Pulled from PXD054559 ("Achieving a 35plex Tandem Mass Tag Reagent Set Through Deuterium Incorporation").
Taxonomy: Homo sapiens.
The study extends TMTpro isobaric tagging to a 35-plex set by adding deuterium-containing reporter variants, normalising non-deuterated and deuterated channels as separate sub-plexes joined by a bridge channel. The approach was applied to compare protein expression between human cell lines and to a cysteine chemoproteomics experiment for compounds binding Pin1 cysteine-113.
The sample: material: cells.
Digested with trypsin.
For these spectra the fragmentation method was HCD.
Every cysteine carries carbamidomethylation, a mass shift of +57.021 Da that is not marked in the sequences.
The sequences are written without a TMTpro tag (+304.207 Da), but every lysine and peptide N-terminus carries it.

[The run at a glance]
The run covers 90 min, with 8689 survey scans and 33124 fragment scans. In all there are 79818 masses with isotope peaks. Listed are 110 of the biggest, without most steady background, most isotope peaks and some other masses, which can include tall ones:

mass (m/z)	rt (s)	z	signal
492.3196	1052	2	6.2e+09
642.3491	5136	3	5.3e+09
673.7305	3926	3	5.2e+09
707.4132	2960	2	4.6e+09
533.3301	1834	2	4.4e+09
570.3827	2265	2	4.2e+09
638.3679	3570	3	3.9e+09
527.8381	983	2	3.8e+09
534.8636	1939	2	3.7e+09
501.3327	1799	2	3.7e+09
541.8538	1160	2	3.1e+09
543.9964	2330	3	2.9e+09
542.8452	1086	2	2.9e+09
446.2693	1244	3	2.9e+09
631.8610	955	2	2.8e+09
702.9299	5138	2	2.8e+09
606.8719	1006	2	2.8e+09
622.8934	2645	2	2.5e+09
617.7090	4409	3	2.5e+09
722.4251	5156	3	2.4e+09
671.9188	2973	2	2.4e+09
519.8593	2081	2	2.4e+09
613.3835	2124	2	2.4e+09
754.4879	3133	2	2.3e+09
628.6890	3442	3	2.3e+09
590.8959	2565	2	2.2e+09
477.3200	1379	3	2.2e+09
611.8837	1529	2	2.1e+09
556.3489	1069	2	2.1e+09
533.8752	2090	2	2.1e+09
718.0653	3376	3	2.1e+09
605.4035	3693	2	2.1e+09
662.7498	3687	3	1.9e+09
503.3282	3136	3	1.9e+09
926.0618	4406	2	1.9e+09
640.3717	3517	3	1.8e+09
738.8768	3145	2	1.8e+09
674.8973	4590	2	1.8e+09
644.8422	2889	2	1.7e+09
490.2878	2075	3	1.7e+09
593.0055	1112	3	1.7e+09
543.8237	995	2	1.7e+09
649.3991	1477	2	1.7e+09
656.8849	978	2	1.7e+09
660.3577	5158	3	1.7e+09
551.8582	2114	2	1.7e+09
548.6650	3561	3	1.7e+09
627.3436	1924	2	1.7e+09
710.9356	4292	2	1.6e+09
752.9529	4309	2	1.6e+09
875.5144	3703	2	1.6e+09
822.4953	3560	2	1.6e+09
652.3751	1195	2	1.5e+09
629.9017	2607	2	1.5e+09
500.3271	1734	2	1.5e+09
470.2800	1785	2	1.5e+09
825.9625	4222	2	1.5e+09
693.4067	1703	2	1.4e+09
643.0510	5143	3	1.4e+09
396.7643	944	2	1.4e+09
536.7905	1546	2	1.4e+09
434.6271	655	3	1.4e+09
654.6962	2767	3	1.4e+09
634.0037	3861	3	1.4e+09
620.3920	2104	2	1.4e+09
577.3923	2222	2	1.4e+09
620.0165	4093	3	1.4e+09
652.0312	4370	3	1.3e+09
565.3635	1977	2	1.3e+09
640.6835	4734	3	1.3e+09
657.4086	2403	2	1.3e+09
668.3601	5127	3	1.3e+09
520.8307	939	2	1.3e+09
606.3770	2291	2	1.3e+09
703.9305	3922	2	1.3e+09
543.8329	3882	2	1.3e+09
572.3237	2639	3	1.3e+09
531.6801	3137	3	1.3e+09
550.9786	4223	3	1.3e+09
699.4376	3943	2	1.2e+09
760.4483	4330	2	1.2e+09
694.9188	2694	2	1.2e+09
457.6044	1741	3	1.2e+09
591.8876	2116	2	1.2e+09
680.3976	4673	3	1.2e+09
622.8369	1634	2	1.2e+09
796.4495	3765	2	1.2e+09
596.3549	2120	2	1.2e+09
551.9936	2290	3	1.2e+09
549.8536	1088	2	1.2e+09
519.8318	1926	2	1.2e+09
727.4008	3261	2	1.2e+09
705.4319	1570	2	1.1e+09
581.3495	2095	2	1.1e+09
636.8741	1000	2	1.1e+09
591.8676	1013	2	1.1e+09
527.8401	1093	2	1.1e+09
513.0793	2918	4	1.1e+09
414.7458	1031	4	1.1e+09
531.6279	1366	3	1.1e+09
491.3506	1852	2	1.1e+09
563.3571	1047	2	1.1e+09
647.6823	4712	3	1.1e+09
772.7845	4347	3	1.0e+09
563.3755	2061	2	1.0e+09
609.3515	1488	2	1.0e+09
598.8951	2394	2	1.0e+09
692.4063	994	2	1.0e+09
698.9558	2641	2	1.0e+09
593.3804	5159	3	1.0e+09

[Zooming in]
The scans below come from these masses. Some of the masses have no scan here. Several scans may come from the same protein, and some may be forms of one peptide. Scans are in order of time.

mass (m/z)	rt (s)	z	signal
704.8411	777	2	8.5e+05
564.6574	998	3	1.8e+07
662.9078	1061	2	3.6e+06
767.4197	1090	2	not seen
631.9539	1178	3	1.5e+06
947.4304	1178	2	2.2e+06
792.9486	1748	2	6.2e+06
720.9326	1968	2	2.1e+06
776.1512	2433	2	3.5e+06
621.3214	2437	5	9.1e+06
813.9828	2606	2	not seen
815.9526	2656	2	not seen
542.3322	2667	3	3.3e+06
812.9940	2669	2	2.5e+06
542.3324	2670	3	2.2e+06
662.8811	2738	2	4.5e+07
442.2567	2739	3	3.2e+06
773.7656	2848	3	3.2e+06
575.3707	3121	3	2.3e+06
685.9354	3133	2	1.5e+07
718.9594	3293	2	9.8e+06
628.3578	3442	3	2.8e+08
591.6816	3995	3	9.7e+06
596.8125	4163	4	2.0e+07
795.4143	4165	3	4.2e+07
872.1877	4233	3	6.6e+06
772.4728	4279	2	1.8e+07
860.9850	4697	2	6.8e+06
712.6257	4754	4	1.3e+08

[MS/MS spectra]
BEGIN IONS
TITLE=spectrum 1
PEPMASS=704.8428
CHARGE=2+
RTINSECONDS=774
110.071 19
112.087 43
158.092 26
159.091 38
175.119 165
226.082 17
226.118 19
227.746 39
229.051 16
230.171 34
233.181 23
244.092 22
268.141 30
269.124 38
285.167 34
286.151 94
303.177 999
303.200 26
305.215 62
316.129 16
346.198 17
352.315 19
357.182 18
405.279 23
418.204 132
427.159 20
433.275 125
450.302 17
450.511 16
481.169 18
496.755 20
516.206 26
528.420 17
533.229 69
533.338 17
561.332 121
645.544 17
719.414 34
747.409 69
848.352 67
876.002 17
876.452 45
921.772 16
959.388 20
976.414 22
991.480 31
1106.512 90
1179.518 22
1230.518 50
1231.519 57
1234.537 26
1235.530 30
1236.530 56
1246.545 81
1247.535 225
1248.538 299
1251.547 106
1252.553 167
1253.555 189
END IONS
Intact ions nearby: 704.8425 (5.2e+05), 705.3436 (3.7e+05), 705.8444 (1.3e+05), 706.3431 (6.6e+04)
Shortlist:
* QQWEDDQR (prob. 0.99)
Peaks accounted for:
mz,ion
303.18,y2
175.12,y1
418.20,y3
433.28,b1
561.33,b2
286.15,y2-NH3
1106.51,b6
533.23,y4
747.41,b3
848.35,y6
305.22,tag ion
876.45,b4
112.09,immonium R-NH3
159.09,immonium W
285.17,y2-H2O
719.41,a3
991.48,b5
158.09,y1-NH3
516.21,y4-NH3
405.28,a1
976.41,y7
244.09,int(DQ)
959.39,y7-NH3
533.34,a2
316.13,int(WE)

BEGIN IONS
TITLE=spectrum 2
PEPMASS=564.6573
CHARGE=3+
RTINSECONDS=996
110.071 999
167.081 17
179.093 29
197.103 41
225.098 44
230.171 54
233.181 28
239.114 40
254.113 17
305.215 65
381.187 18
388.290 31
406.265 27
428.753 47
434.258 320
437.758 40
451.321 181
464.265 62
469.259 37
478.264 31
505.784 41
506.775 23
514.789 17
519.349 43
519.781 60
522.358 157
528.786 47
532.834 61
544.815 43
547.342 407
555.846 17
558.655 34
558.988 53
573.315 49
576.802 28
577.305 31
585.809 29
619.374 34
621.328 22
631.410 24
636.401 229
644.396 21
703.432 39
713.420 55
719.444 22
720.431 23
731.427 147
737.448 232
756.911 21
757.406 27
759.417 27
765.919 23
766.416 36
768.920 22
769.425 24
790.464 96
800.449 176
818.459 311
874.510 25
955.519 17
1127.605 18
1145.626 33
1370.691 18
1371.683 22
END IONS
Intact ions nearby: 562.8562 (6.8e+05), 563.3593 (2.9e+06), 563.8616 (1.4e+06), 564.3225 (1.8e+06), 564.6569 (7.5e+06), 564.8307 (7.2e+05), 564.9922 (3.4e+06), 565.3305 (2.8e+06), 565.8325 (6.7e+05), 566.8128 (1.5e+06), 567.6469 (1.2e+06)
Shortlist:
* ELPSSHTNAK (prob. 0.99)
Peaks accounted for:
mz,ion
110.07,immonium H
547.34,b2
434.26,b1
818.46,b5
737.45,y4
636.40,y3
451.32,y1
800.45,b5-H2O
522.36,y2
731.43,b4
790.46,a5
305.22,tag ion
519.78,b7-H2O++
713.42,b4-H2O
558.99,prec-NH3+++
573.32,y8++
428.75,y5-H2O++
528.79,b7++
225.10,int(SH)
519.35,a2
197.10,int(SH-CO)
437.76,y5++
239.11,int(HT)
703.43,a4
469.26,b6-H2O++
619.37,y3-NH3
558.66,prec-H2O+++
1145.63,y8
478.26,b6++
577.31,b8-H2O++ isotope
585.81,b8++
576.80,b8-H2O++
406.27,a1
874.51,y5
621.33,b9++
719.44,y4-H2O
644.40,b3
1127.61,y8-H2O
955.52,b6

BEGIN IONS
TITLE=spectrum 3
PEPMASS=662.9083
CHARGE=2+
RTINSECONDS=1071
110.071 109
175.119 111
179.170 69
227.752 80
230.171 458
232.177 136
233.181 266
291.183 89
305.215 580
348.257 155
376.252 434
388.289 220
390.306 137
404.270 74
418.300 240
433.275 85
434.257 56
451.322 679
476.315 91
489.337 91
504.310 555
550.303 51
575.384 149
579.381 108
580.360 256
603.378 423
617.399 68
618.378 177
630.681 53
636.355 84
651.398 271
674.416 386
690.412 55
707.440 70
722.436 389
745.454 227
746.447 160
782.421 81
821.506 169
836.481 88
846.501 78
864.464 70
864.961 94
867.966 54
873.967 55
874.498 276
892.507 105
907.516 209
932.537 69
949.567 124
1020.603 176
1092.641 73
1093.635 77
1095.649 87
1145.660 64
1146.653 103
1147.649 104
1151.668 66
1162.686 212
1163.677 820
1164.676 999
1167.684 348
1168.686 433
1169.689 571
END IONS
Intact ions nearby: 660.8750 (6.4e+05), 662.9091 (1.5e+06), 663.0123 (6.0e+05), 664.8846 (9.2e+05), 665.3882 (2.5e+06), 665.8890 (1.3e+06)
Shortlist:
* AQVAAEK (prob. 0.99)
Peaks accounted for:
mz,ion
451.32,y1
305.22,tag ion
504.31,b2
376.25,b1
603.38,b3
722.44,y4
674.42,b4
874.50,b6
651.40,y3
580.36,y2
745.45,b5
821.51,y5
348.26,a1
575.38,a3
949.57,y6
476.32,a2
846.50,a6
932.54,y6-NH3

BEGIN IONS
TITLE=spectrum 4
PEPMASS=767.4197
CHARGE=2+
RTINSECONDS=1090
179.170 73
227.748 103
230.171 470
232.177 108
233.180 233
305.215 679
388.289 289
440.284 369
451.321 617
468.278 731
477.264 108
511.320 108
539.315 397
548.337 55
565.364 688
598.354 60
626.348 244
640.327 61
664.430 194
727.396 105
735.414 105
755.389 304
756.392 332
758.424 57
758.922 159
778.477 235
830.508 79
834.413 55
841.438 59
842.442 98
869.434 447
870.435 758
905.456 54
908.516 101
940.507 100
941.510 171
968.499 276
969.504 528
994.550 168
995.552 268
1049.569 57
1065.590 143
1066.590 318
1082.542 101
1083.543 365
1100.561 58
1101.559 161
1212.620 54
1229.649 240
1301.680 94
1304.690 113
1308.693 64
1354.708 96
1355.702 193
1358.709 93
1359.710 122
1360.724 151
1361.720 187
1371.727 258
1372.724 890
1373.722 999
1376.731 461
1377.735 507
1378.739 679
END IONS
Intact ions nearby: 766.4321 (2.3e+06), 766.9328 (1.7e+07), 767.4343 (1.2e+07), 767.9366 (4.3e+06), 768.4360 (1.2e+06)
Shortlist:
* YASENVNK via the M+1 peak (prob. 0.90)
Peaks accounted for:
mz,ion
870.44,b5 isotope
468.28,b1
565.36,y2
305.22,tag ion
451.32,y1
969.50,b6 isotope
869.43,b5
539.32,b2
440.28,a1
1083.54,b7 isotope
756.39,b4 isotope
1066.59,y7 isotope
755.39,b4
968.50,b6
995.55,y6 isotope
626.35,b3
778.48,y4
664.43,y3
941.51,a6 isotope
994.55,y6
758.92,prec-NH3++ isotope
1065.59,y7
511.32,a2
727.40,a4
1082.54,b7
940.51,a6
842.44,a5 isotope
598.35,a3
841.44,a5
758.42,prec-NH3++
548.34,y2-NH3

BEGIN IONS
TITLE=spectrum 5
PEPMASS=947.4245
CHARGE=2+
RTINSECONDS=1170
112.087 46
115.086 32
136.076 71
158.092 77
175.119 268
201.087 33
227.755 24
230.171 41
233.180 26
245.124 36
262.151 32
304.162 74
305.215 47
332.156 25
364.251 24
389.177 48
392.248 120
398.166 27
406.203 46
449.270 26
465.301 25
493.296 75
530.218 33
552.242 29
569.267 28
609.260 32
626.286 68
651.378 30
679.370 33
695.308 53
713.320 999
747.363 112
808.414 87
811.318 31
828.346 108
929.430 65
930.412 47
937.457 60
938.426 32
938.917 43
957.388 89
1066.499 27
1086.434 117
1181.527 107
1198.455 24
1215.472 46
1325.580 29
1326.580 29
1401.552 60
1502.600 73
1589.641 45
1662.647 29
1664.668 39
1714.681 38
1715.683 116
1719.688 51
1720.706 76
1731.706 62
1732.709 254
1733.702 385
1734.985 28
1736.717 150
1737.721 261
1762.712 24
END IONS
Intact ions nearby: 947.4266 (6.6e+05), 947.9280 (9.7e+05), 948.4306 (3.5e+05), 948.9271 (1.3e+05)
Shortlist:
* STWEEEDSGYGSSR (prob. 0.99)
Peaks accounted for:
mz,ion
713.32,y7
175.12,y1
392.25,b1
1086.43,y10
828.35,y8
1181.53,b7
957.39,y9
808.41,b4
158.09,y1-NH3
493.30,b2
1502.60,y13
136.08,immonium Y
626.29,y6
937.46,b5
1401.55,y12
695.31,y7-H2O
389.18,y4-NH3
305.22,tag ion
112.09,immonium R-NH3
406.20,y4
1215.47,y11
938.92,prec-NH3++
245.12,y2-NH3
679.37,b3
938.43,prec-H2O++
609.26,y6-NH3
262.15,y2
811.32,y8-NH3
651.38,a3
552.24,y5-NH3
1325.58,b9
1326.58,b9 isotope
569.27,y5
1066.50,b6
465.30,a2
332.16,y3-NH3
364.25,a1
1198.46,y11-NH3

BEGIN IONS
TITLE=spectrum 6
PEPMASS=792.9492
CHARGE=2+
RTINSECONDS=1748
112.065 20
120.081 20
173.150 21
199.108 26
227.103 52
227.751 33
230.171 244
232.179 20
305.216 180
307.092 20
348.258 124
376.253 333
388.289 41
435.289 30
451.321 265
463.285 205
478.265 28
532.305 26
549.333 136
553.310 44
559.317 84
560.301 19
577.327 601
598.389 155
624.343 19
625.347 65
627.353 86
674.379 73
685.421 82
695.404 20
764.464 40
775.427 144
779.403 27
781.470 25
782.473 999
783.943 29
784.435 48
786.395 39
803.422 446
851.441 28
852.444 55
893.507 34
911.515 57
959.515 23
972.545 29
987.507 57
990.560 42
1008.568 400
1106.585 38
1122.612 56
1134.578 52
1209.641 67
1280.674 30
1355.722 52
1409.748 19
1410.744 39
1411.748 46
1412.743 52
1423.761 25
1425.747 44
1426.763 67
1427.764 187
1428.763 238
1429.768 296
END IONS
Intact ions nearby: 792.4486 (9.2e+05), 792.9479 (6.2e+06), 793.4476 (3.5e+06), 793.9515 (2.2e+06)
Shortlist:
* ASNPEPSFK (prob. 0.99)
Peaks accounted for:
mz,ion
782.47,y4
577.33,b3
803.42,b5
1008.57,y6
376.25,b1
451.32,y1
463.29,b2
305.22,tag ion
598.39,y2
775.43,a5
549.33,a3
348.26,a1
559.32,b3-H2O
685.42,y3
674.38,b4
1209.64,y8
911.52,y5
987.51,b7
1122.61,y7
1134.58,b8
227.10,int(PE)
784.44,prec-NH3++
990.56,y6-H2O
764.46,y4-H2O
786.40,b5-NH3
1106.59,a8
893.51,y5-H2O
435.29,a2
783.94,prec-H2O++
199.11,int(PE-CO)
959.52,a7
120.08,immonium F
560.30,b3-NH3

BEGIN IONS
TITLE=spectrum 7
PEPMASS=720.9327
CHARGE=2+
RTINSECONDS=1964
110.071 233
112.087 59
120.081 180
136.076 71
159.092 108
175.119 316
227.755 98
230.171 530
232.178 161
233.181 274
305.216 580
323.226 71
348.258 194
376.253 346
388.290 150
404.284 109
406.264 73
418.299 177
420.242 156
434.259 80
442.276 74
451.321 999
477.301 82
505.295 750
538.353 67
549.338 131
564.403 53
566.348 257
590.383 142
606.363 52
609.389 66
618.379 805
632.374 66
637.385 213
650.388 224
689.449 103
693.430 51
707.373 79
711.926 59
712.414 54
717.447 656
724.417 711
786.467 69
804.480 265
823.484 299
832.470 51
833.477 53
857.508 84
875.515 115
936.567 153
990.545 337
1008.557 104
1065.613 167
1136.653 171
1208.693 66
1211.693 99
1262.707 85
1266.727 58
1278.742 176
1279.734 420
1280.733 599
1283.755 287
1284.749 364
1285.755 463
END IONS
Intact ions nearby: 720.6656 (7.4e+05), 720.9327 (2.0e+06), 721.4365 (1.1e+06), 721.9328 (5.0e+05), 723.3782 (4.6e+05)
Shortlist:
* VVDVDASK (prob. 0.95)
Peaks accounted for:
mz,ion
451.32,y1
618.38,b3
724.42,y4
717.45,b4
305.22,tag ion
990.55,b7
823.48,y5
804.48,a5
590.38,a3
404.28,b1
689.45,a4
538.35,y2
609.39,y3
711.93,prec-H2O++
712.41,prec-NH3++
833.48,b5 isotope
832.47,b5

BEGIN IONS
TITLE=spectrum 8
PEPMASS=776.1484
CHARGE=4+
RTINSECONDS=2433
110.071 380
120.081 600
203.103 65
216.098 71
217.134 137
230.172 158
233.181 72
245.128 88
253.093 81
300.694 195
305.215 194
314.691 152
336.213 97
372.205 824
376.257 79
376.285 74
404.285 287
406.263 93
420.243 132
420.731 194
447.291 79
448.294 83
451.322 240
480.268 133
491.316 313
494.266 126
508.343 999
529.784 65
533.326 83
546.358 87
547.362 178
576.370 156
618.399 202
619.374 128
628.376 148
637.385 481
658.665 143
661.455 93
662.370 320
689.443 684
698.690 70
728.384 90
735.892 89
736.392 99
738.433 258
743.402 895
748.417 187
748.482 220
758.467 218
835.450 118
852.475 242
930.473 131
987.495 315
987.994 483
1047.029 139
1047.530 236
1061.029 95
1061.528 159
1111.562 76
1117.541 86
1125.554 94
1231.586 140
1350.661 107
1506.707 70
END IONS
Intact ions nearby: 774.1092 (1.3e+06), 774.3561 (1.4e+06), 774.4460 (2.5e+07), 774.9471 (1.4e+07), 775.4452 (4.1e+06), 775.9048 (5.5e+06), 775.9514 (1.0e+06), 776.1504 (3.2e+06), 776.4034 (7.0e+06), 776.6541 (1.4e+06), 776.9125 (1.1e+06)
Shortlist:
* VSHDPFAQQRPYEN[Deamidated]FQNTEGK (prob. 0.40)
* VSHDPFAQQRPYENFQNTEGK via the M+1 peak (prob. 0.30)
* VSHDPFAQQRPYENFQ[Deamidated]NTEGK (prob. 0.25)
Peaks accounted for (first sequence):
mz,ion
508.34,y2
743.40,b4
372.21,b4++
120.08,immonium F
987.99,b14++
637.39,y3
110.07,immonium H
491.32,b2
404.29,b1
738.43,y4
852.48,y5
451.32,y1
420.73,b5++
305.22,tag ion
1061.53,b15++
314.69,b3++
628.38,b3
217.13,int(PF-CO)
930.47,b13++
619.37,y3-H2O
494.27,b6++
835.45,y5-NH3
736.39,b10++ isotope
1125.55,b16++
728.38,int(PFAQQR)
735.89,b10++
245.13,int(PF)
253.09,int(HD)
376.29,a1
216.10,int(NT)
529.78,b7++

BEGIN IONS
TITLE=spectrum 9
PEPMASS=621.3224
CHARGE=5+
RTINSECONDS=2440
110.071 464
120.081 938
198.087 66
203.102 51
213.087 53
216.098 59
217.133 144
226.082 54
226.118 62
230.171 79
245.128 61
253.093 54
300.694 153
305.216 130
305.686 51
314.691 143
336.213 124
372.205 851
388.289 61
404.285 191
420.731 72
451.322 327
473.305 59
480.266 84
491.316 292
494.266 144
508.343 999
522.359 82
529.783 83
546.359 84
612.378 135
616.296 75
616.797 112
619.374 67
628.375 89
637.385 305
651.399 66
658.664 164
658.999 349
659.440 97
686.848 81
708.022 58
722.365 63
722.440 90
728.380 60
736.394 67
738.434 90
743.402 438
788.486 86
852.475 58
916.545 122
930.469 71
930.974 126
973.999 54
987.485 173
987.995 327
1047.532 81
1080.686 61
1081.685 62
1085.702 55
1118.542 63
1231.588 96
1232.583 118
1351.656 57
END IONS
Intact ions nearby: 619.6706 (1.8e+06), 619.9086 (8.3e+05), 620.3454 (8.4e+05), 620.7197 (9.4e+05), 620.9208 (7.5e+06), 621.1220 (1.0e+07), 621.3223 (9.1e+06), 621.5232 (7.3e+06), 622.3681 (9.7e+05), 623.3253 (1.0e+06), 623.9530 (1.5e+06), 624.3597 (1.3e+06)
Shortlist:
* VSHDPFAQQRPYENFQNTEGK via the M+2 peak (prob. 0.90)
Peaks accounted for:
mz,ion
508.34,y2
120.08,immonium F
372.21,b4++
110.07,immonium H
743.40,b4
659.00,b14+++ isotope
988.00,b14++ isotope
451.32,y1
637.39,y3
491.32,b2
404.29,b1
987.49,b14++
658.66,b14+++
217.13,int(PF-CO)
494.27,b6++
314.69,b3++
305.22,tag ion
930.97,b13++ isotope
738.43,y4
628.38,b3
529.78,b7++
420.73,b5++
930.47,b13++
619.37,y3-H2O
198.09,int(NT-H2O)
245.13,int(PF)
728.38,int(PFAQQR)
216.10,int(NT)
473.31,b2-H2O
852.48,y5
253.09,int(HD)
213.09,int(DP)
305.69,b3-H2O++

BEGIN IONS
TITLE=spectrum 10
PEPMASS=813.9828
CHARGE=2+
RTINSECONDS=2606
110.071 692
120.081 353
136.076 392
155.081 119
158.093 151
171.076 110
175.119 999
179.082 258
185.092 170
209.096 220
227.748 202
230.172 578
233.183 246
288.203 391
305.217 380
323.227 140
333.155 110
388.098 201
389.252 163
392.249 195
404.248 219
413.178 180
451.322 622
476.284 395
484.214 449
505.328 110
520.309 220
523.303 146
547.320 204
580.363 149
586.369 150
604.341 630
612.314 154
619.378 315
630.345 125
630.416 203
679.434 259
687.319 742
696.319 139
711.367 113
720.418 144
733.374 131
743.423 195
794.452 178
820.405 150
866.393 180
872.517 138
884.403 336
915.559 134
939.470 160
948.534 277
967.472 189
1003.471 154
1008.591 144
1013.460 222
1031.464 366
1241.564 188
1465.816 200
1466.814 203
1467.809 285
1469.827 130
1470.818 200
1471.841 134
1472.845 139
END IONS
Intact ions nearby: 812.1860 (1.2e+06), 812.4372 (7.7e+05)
Shortlist:
* SQVTLDVEK (prob. 0.99)
Peaks accounted for:
mz,ion
451.32,y1
305.22,tag ion
619.38,b3
948.53,b6
679.43,y3
520.31,b2
392.25,b1
794.45,y4
580.36,y2
1008.59,y6
720.42,b4

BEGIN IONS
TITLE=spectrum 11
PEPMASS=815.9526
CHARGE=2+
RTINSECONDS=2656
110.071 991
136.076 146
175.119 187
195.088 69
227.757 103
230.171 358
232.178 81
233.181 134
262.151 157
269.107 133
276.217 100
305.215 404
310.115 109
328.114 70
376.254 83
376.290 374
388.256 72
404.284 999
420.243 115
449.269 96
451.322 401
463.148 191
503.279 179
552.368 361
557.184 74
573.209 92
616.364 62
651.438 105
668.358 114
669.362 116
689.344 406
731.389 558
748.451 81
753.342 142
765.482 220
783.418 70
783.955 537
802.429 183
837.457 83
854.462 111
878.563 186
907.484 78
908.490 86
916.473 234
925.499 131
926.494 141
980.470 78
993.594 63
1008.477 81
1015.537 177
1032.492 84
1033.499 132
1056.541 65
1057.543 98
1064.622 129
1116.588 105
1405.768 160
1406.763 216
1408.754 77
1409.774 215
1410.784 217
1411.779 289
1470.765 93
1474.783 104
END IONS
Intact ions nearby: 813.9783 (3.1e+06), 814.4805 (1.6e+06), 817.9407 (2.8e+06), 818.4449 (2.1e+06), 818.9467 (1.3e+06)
Shortlist:
* M[Oxidation]DADINVTK (prob. 0.90)
Peaks accounted for:
mz,ion
783.96,prec-CH4SO++
689.34,b4-CH4SO
305.22,tag ion
451.32,y1
552.37,y2
916.47,b6-CH4SO
765.48,y4
878.56,y5
802.43,b5-CH4SO
503.28,b2-CH4SO
1015.54,b7-CH4SO
753.34,b4
1064.62,y7
1116.59,b8-CH4SO
651.44,y3
748.45,y4-NH3
980.47,b6
993.59,y6

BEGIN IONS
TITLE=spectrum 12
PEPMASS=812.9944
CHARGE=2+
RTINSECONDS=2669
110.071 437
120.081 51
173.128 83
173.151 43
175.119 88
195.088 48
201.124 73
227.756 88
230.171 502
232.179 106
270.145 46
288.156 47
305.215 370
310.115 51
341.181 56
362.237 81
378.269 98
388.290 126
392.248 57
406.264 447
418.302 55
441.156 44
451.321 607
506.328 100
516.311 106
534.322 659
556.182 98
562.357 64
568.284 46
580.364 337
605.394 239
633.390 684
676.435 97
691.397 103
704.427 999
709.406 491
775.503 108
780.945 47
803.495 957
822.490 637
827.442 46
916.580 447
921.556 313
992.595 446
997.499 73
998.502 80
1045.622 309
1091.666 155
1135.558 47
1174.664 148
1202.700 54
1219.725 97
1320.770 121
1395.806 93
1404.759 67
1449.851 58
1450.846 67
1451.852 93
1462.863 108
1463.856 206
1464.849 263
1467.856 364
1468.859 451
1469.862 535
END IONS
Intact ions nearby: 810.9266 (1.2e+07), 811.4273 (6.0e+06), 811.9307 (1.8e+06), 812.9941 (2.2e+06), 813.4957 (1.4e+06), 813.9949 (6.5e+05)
Shortlist:
* TQVAVLEEK (prob. 0.99)
Peaks accounted for:
mz,ion
704.43,b4
803.50,b5
633.39,b3
534.32,b2
822.49,y4
451.32,y1
709.41,y3
406.26,b1
916.58,b6
992.60,y6
305.22,tag ion
580.36,y2
921.56,y5
1045.62,b7
605.39,a3
1091.67,y7
1174.66,b8
775.50,a5
516.31,b2-H2O
691.40,y3-H2O
506.33,a2
378.27,a1
1219.73,y8
676.44,a4
562.36,y2-H2O
1202.70,y8-NH3

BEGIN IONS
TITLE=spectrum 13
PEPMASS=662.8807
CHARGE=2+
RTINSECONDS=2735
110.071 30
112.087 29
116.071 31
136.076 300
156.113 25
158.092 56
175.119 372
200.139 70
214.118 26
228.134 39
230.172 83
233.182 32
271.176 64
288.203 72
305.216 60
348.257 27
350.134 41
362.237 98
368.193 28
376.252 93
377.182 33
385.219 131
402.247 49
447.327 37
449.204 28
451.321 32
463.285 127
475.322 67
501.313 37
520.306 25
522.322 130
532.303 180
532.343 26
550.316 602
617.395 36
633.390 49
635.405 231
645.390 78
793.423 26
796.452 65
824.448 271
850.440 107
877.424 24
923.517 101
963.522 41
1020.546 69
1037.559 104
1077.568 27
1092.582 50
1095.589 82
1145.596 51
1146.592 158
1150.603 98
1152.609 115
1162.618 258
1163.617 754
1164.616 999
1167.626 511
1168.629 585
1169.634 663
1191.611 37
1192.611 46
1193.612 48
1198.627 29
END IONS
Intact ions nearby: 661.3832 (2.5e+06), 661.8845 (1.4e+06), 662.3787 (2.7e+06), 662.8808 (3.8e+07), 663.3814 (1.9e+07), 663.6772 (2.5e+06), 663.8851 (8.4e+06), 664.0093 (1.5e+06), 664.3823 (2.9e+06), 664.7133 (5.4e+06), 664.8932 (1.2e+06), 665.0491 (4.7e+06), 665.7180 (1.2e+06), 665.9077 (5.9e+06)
Shortlist:
* GIGEYVNIR (prob. 0.99)
Peaks accounted for:
mz,ion
175.12,y1
136.08,immonium Y
824.45,b5
385.22,y3-NH3
850.44,y7
1037.56,b7
923.52,b6
362.24,b1
288.20,y2
475.32,b2
796.45,a5
271.18,y2-NH3
305.22,tag ion
158.09,y1-NH3
402.25,y3
963.52,y8
350.13,int(GEY)
447.33,a2
501.31,y4
377.18,int(YVN)
112.09,immonium R-NH3
449.20,int(GEYV)
793.42,y6
532.34,b3

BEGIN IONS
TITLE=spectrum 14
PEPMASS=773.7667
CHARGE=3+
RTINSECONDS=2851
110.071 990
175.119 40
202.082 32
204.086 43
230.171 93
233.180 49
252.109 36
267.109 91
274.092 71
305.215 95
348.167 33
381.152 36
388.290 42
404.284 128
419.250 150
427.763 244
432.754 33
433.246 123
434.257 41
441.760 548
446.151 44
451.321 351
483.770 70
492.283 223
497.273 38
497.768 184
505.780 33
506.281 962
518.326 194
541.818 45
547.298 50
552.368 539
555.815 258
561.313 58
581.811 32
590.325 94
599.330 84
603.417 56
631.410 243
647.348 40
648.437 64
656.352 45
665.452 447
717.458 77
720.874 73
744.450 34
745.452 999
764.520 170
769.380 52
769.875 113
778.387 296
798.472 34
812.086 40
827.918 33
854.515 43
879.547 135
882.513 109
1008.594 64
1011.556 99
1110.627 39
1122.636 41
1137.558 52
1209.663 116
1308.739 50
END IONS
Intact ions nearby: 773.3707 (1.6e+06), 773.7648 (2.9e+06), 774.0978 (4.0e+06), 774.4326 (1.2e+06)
Shortlist:
* VNLNHEVSNEDVLTK (prob. 0.99)
Peaks accounted for:
mz,ion
745.45,b4
110.07,immonium H
506.28,b6++
441.76,b5++
552.37,y2
665.45,y3
451.32,y1
778.39,b11++
555.82,b7++
631.41,b3
518.33,b2
497.77,b6-NH3++
764.52,y4
879.55,y5
404.28,b1
433.25,b5-NH3++
1209.66,y8
769.88,b11-NH3++
882.51,b5
1011.56,b6
305.22,tag ion
590.33,b8-H2O++
267.11,int(HE)
599.33,b8++
717.46,a4
720.87,b10++
1008.59,y6
603.42,a3
769.38,b11-H2O++
1308.74,y9
547.30,b7-NH3++
656.35,b9++
446.15,int(SNED)
854.52,a5
1122.64,y7
647.35,b9-H2O++
1110.63,b7
497.27,b6-H2O++
381.15,int(NHE)
252.11,int(NH)
432.75,b5-H2O++
827.92,b12++
202.08,int(SN)

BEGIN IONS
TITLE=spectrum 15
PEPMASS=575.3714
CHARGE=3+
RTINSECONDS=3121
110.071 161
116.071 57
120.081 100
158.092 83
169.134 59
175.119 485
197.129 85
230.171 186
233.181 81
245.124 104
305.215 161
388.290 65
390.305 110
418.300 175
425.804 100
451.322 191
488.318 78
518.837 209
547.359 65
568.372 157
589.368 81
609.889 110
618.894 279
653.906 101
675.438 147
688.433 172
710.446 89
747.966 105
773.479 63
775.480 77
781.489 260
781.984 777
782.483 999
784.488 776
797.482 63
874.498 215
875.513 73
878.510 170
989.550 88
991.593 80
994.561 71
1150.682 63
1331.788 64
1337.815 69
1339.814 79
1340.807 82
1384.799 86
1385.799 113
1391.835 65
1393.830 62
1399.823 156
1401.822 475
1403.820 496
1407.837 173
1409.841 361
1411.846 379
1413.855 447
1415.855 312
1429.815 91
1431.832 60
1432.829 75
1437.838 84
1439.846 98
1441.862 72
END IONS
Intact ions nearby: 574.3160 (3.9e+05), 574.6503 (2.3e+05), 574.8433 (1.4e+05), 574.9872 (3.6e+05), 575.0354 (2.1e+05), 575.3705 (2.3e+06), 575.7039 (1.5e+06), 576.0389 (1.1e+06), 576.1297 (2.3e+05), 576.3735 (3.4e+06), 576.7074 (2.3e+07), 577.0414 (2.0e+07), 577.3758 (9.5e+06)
Shortlist:
* IKGEVTLLSR (prob. 0.99)
Peaks accounted for:
mz,ion
175.12,y1
618.89,b6++
874.50,y8
518.84,b4++
418.30,b1
688.43,y6
305.22,tag ion
568.37,b5++
675.44,b7++
609.89,b6-H2O++
390.31,a1
245.12,y2-NH3
653.91,y9++
425.80,b2++
158.09,y1-NH3
589.37,y5
488.32,y4

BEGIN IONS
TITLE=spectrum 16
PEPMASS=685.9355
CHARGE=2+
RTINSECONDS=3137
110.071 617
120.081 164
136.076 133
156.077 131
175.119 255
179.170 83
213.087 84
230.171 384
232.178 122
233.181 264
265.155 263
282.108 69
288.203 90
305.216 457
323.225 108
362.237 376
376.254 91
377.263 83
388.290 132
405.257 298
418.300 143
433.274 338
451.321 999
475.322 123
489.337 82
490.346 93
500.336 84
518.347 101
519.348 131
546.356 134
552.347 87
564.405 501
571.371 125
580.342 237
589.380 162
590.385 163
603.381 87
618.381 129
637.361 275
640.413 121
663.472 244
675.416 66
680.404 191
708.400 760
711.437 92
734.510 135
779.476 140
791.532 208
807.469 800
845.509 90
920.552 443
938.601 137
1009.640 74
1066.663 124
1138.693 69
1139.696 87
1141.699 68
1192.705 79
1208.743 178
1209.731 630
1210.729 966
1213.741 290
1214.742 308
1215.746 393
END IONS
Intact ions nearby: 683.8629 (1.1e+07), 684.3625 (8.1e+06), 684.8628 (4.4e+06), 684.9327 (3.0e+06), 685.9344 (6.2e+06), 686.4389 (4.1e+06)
Shortlist:
* GAFGAVIK (prob. 0.99)
Peaks accounted for:
mz,ion
451.32,y1
807.47,b6
708.40,b5
564.41,y2
305.22,tag ion
920.55,b7
362.24,b1
433.27,b2
637.36,b4
663.47,y3
580.34,b3
791.53,y5
680.40,a5
120.08,immonium F
779.48,a6
938.60,y6
734.51,y4
552.35,a3
1009.64,y7

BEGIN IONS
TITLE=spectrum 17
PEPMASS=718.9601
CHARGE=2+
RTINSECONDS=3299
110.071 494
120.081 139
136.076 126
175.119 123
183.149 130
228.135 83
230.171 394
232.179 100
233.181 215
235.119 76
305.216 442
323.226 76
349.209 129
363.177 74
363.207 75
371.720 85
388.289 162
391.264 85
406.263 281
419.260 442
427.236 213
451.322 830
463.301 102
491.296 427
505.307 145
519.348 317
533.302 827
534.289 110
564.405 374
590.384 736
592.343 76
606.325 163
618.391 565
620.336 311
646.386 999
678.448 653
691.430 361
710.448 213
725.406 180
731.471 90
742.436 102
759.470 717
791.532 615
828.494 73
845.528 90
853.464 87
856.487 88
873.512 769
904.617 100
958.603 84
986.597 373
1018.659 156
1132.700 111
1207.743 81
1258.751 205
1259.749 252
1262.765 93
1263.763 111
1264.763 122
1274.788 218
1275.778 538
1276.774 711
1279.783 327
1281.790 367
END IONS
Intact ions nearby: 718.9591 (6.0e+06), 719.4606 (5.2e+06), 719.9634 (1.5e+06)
Shortlist:
* NNILNLK (prob. 0.99)
Peaks accounted for:
mz,ion
646.39,b3
451.32,y1
533.30,b2
873.51,b5
759.47,b4
678.45,y3
791.53,y4
618.39,a3
305.22,tag ion
419.26,b1
564.41,y2
986.60,b6
710.45,prec-NH3++
1018.66,y6
505.31,a2
904.62,y5
731.47,a4
856.49,b5-NH3
391.26,a1
958.60,a6
228.14,int(NI)

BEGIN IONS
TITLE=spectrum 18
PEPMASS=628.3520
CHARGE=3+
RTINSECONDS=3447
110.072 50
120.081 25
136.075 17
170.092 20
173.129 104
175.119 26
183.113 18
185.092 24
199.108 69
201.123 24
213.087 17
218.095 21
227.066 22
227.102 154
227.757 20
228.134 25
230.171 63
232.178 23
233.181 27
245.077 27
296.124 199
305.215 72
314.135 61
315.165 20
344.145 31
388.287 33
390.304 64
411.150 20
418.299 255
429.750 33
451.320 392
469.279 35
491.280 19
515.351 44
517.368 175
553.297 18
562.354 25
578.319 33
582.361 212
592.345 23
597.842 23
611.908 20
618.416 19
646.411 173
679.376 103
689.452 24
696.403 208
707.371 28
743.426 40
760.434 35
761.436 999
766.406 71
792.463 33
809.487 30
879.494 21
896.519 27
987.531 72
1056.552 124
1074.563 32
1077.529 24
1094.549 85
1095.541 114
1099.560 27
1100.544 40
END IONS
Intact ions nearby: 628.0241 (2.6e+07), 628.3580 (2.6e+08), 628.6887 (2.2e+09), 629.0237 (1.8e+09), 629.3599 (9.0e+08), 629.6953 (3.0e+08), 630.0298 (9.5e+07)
Shortlist:
* IVEDPESLNMK (prob. 0.99)
Peaks accounted for:
mz,ion
761.44,b4
451.32,y1
418.30,b1
582.36,y2
696.40,y3
296.12,int(PES-H2O)
517.37,b2
646.41,b3
227.10,int(PE)
1056.55,b7-H2O
173.13,int(SL-CO)
679.38,y3-NH3
305.22,tag ion
987.53,b6
199.11,int(PE-CO)
390.30,a1
314.14,int(PES)
743.43,b4-H2O
792.46,y4-NH3
1074.56,b7
344.15,int(VED)
809.49,y4
896.52,y5
245.08,int(ED)
228.13,int(LN)
185.09,int(DP-CO)
201.12,int(SL)
227.07,int(ED-H2O)
879.49,y5-NH3
315.17,int(SLN)
618.42,a3
183.11,int(SL-H2O)
553.30,y7-NH3++
213.09,int(DP)

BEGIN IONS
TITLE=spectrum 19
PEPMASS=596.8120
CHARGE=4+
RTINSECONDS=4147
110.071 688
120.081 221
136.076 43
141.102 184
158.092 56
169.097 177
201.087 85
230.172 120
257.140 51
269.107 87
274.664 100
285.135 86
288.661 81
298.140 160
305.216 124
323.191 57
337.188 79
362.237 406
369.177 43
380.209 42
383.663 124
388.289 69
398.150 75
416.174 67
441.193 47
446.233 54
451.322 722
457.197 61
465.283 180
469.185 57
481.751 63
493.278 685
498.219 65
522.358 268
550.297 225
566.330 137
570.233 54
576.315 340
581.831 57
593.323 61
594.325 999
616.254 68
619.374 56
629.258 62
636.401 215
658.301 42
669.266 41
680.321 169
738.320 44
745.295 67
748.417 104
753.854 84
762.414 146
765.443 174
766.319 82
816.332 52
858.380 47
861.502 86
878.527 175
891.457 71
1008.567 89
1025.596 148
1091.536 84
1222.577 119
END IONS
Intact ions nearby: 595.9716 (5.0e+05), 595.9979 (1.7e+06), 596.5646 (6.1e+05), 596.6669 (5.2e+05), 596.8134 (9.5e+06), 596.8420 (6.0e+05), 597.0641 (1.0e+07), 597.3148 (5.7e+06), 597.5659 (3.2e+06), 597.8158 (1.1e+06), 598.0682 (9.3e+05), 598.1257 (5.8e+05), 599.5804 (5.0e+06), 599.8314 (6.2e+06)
Shortlist:
* GMTPAEAEMHFLENAK (prob. 0.99)
Peaks accounted for:
mz,ion
594.33,b3
451.32,y1
110.07,immonium H
493.28,b2
362.24,b1
576.32,b3-H2O
522.36,y2
120.08,immonium F
636.40,y3
141.10,int(PA-CO)
465.28,a2
169.10,int(PA)
878.53,y5
765.44,y4
680.32,b10++
298.14,int(PAE)
1025.60,y6
762.41,b5
566.33,a3
305.22,tag ion
1222.58,b9
748.42,y4-NH3
1008.57,y6-NH3
269.11,int(MH)
861.50,y5-NH3
285.14,int(HF)
201.09,int(AE)
753.85,b11++
1091.54,b8
398.15,int(EMH)
891.46,b6
416.17,int(MHF)
498.22,int(PAEAE)
629.26,int(PAEAEM)
469.19,int(AEMH)
581.83,y7++
619.37,y3-NH3
257.14,int(HF-CO)
369.18,int(PAEA)

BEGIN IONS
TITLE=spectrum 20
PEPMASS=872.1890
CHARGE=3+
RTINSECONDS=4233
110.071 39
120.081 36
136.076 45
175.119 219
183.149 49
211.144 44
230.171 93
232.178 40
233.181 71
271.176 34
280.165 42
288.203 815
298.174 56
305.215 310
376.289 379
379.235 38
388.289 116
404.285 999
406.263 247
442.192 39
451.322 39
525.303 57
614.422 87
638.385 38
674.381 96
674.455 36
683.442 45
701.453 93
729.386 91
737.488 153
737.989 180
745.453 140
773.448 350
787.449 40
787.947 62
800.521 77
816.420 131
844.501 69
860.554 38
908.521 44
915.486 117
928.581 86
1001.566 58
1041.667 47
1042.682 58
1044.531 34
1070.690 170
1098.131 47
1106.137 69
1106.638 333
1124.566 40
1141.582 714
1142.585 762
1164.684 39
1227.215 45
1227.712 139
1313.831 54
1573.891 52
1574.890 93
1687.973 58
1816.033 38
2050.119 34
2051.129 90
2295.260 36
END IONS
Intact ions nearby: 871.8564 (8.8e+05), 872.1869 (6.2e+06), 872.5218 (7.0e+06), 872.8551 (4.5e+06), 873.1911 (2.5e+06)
Shortlist:
* VPLSVQLKPEVSPTQDIR (prob. 0.99)
Peaks accounted for:
mz,ion
404.29,b1
288.20,y2
1142.59,y10 isotope
1141.58,y10
376.29,a1
305.22,tag ion
175.12,y1
737.99,b8++ isotope
737.49,b8++
816.42,y7
915.49,y8
1574.89,y11 isotope
701.45,b4
729.39,y6
614.42,b3
928.58,b6
800.52,b5
1106.14,y17++
787.95,y11++ isotope
525.30,int(PLSVQ)
298.17,int(PLS)
1573.89,y11
183.15,int(PL-CO)
1041.67,b7
683.44,b4-H2O
211.14,int(PL)
280.17,int(PLS-H2O)
787.45,y11++
1124.57,y10-NH3
442.19,int(PTQD)
638.39,int(PLSVQL)
674.46,int(QLK)
271.18,y2-NH3
1044.53,y9

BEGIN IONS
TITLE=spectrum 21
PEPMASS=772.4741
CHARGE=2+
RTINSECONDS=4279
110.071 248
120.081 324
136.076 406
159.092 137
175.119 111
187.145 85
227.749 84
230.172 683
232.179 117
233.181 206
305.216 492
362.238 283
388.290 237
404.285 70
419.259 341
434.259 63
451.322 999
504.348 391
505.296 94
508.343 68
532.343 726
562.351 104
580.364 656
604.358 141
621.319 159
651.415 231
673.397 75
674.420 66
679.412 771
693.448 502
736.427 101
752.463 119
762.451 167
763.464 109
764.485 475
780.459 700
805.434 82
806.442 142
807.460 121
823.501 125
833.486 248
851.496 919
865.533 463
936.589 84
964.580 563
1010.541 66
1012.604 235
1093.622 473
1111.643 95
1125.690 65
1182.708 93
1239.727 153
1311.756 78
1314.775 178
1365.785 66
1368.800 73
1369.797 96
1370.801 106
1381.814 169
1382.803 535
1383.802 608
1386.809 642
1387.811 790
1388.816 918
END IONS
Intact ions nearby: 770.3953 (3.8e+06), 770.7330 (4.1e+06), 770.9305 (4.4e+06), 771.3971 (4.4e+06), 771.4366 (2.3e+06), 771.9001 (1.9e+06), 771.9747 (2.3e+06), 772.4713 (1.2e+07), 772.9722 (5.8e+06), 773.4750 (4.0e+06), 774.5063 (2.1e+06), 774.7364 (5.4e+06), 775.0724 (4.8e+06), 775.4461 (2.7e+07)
Shortlist:
* GGLFTALEK (prob. 0.99)
Peaks accounted for:
mz,ion
451.32,y1
851.50,b6
679.41,b4
532.34,b3
780.46,b5
580.36,y2
964.58,b7
693.45,y3
305.22,tag ion
764.49,y4
1093.62,b8
865.53,y5
504.35,a3
419.26,b2
120.08,immonium F
362.24,b1
833.49,b6-H2O
1012.60,y6
651.42,a4
762.45,b5-H2O
823.50,a6
752.46,a5
763.46,prec-H2O++
562.35,y2-H2O
1182.71,y8
936.59,a7
1125.69,y7

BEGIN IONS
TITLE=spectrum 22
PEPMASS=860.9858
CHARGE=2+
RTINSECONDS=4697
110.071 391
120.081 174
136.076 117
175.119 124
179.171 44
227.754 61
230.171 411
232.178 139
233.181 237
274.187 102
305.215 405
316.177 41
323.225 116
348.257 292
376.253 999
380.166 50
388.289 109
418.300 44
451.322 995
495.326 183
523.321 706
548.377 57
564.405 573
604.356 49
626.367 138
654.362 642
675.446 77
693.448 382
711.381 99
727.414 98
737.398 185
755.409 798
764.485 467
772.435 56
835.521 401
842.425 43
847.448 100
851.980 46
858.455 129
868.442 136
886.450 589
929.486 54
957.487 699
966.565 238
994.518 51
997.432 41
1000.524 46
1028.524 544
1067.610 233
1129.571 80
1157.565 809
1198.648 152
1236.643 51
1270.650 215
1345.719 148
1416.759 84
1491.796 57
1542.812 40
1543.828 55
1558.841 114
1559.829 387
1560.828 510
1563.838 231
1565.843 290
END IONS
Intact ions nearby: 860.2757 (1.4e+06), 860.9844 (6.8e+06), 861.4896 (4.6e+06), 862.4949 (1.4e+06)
Shortlist:
* AFMTMAAEIK (prob. 0.99)
Peaks accounted for:
mz,ion
376.25,b1
451.32,y1
1157.57,b8
755.41,b4
523.32,b2
957.49,b6
654.36,b3
886.45,b5
564.41,y2
1028.52,b7
764.49,y4
305.22,tag ion
835.52,y5
693.45,y3
348.26,a1
966.57,y6
1067.61,y7
1270.65,b9
737.40,b4-H2O
495.33,a2
120.08,immonium F
1198.65,y8
1345.72,y9
626.37,a3
868.44,b5-H2O
858.46,a5
727.41,a4
1129.57,a8
929.49,a6
380.17,int(FMT)
1000.52,a7
851.98,prec-H2O++

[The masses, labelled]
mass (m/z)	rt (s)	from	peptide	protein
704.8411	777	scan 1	QQWEDDQR	DHX38
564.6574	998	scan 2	ELPSSHTNAK	FASTKD2
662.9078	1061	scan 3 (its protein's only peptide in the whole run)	AQVAAEK	LAMB1 (rests on one peptide)
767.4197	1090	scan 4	YASENVNK via the M+1 peak	RAB1B (or a close relative)
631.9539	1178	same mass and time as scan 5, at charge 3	STWEEEDSGYGSSR	DHX38
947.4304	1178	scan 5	STWEEEDSGYGSSR	DHX38
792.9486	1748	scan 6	ASNPEPSFK	BCOR
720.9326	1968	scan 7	VVDVDASK	BCOR
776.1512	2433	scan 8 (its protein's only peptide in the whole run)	VSHDPFAQQRPYEN[Deamidated]FQNTEGK (modification uncertain)	RIPK1 (rests on one peptide)
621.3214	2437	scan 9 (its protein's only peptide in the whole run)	VSHDPFAQQRPYENFQNTEGK via the M+2 peak	RIPK1 (rests on one peptide)
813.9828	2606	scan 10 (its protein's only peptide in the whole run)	SQVTLDVEK	GCC1 (rests on one peptide)
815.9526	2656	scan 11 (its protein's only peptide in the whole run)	M[Oxidation]DADINVTK	FNBP1 (rests on one peptide)
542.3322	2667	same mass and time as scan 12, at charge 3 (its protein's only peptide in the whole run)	TQVAVLEEK	CNTRL (rests on one peptide)
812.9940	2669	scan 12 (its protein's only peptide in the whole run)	TQVAVLEEK	CNTRL (rests on one peptide)
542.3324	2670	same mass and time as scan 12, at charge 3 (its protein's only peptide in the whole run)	TQVAVLEEK	CNTRL (rests on one peptide)
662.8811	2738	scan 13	GIGEYVNIR	DHX38
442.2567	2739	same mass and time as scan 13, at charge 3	GIGEYVNIR	DHX38
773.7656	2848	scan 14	VNLNHEVSNEDVLTK	FASTKD2
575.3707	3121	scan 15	IKGEVTLLSR	EIF2AK4
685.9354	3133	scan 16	GAFGAVIK	EIF2AK4
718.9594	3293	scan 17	NNILNLK	EIF2AK4
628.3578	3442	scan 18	IVEDPESLNMK	FASTKD2
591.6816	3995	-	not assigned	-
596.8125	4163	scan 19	GMTPAEAEMHFLENAK	EPB41L3
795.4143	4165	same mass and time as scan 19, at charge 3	GMTPAEAEMHFLENAK	EPB41L3
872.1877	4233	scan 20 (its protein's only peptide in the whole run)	VPLSVQLKPEVSPTQDIR	RBCK1 (rests on one peptide)
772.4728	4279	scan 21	GGLFTALEK	CHD1L
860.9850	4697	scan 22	AFMTMAAEIK	RAB1B (or a close relative)
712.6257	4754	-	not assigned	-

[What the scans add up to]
- Scans 1, 5 and 13: 3 peptides of Pre-mRNA-splicing factor ATP-dependent RNA helicase PRP16 (DHX38, Q92620). These scans cover residues 213-226, 313-320 and 1086-1094 of its 1227 residues.
- Scans 2, 14 and 18: 3 peptides of FAST kinase domain-containing protein 2, mitochondrial (FASTKD2, Q9NYY8). These scans cover residues 133-147, 444-454 and 568-577 of its 710 residues.
- Scans 4 and 22: 2 peptides of Ras-related protein Rab-1B (RAB1B, Q9H0U4). These scans cover residues 109-116 and 161-170 of its 201 residues. Each could also come from a close relative.
- Scans 6 and 7: 2 peptides of BCL-6 corepressor (BCOR, Q6W2J9). These scans cover residues 447-454 and 619-627 of its 1755 residues.
- Scans 15, 16 and 17: 3 peptides of eIF-2-alpha kinase GCN2 (EIF2AK4, Q9P2K8). These scans cover residues 599-606, 633-642 and 1129-1135 of its 1649 residues.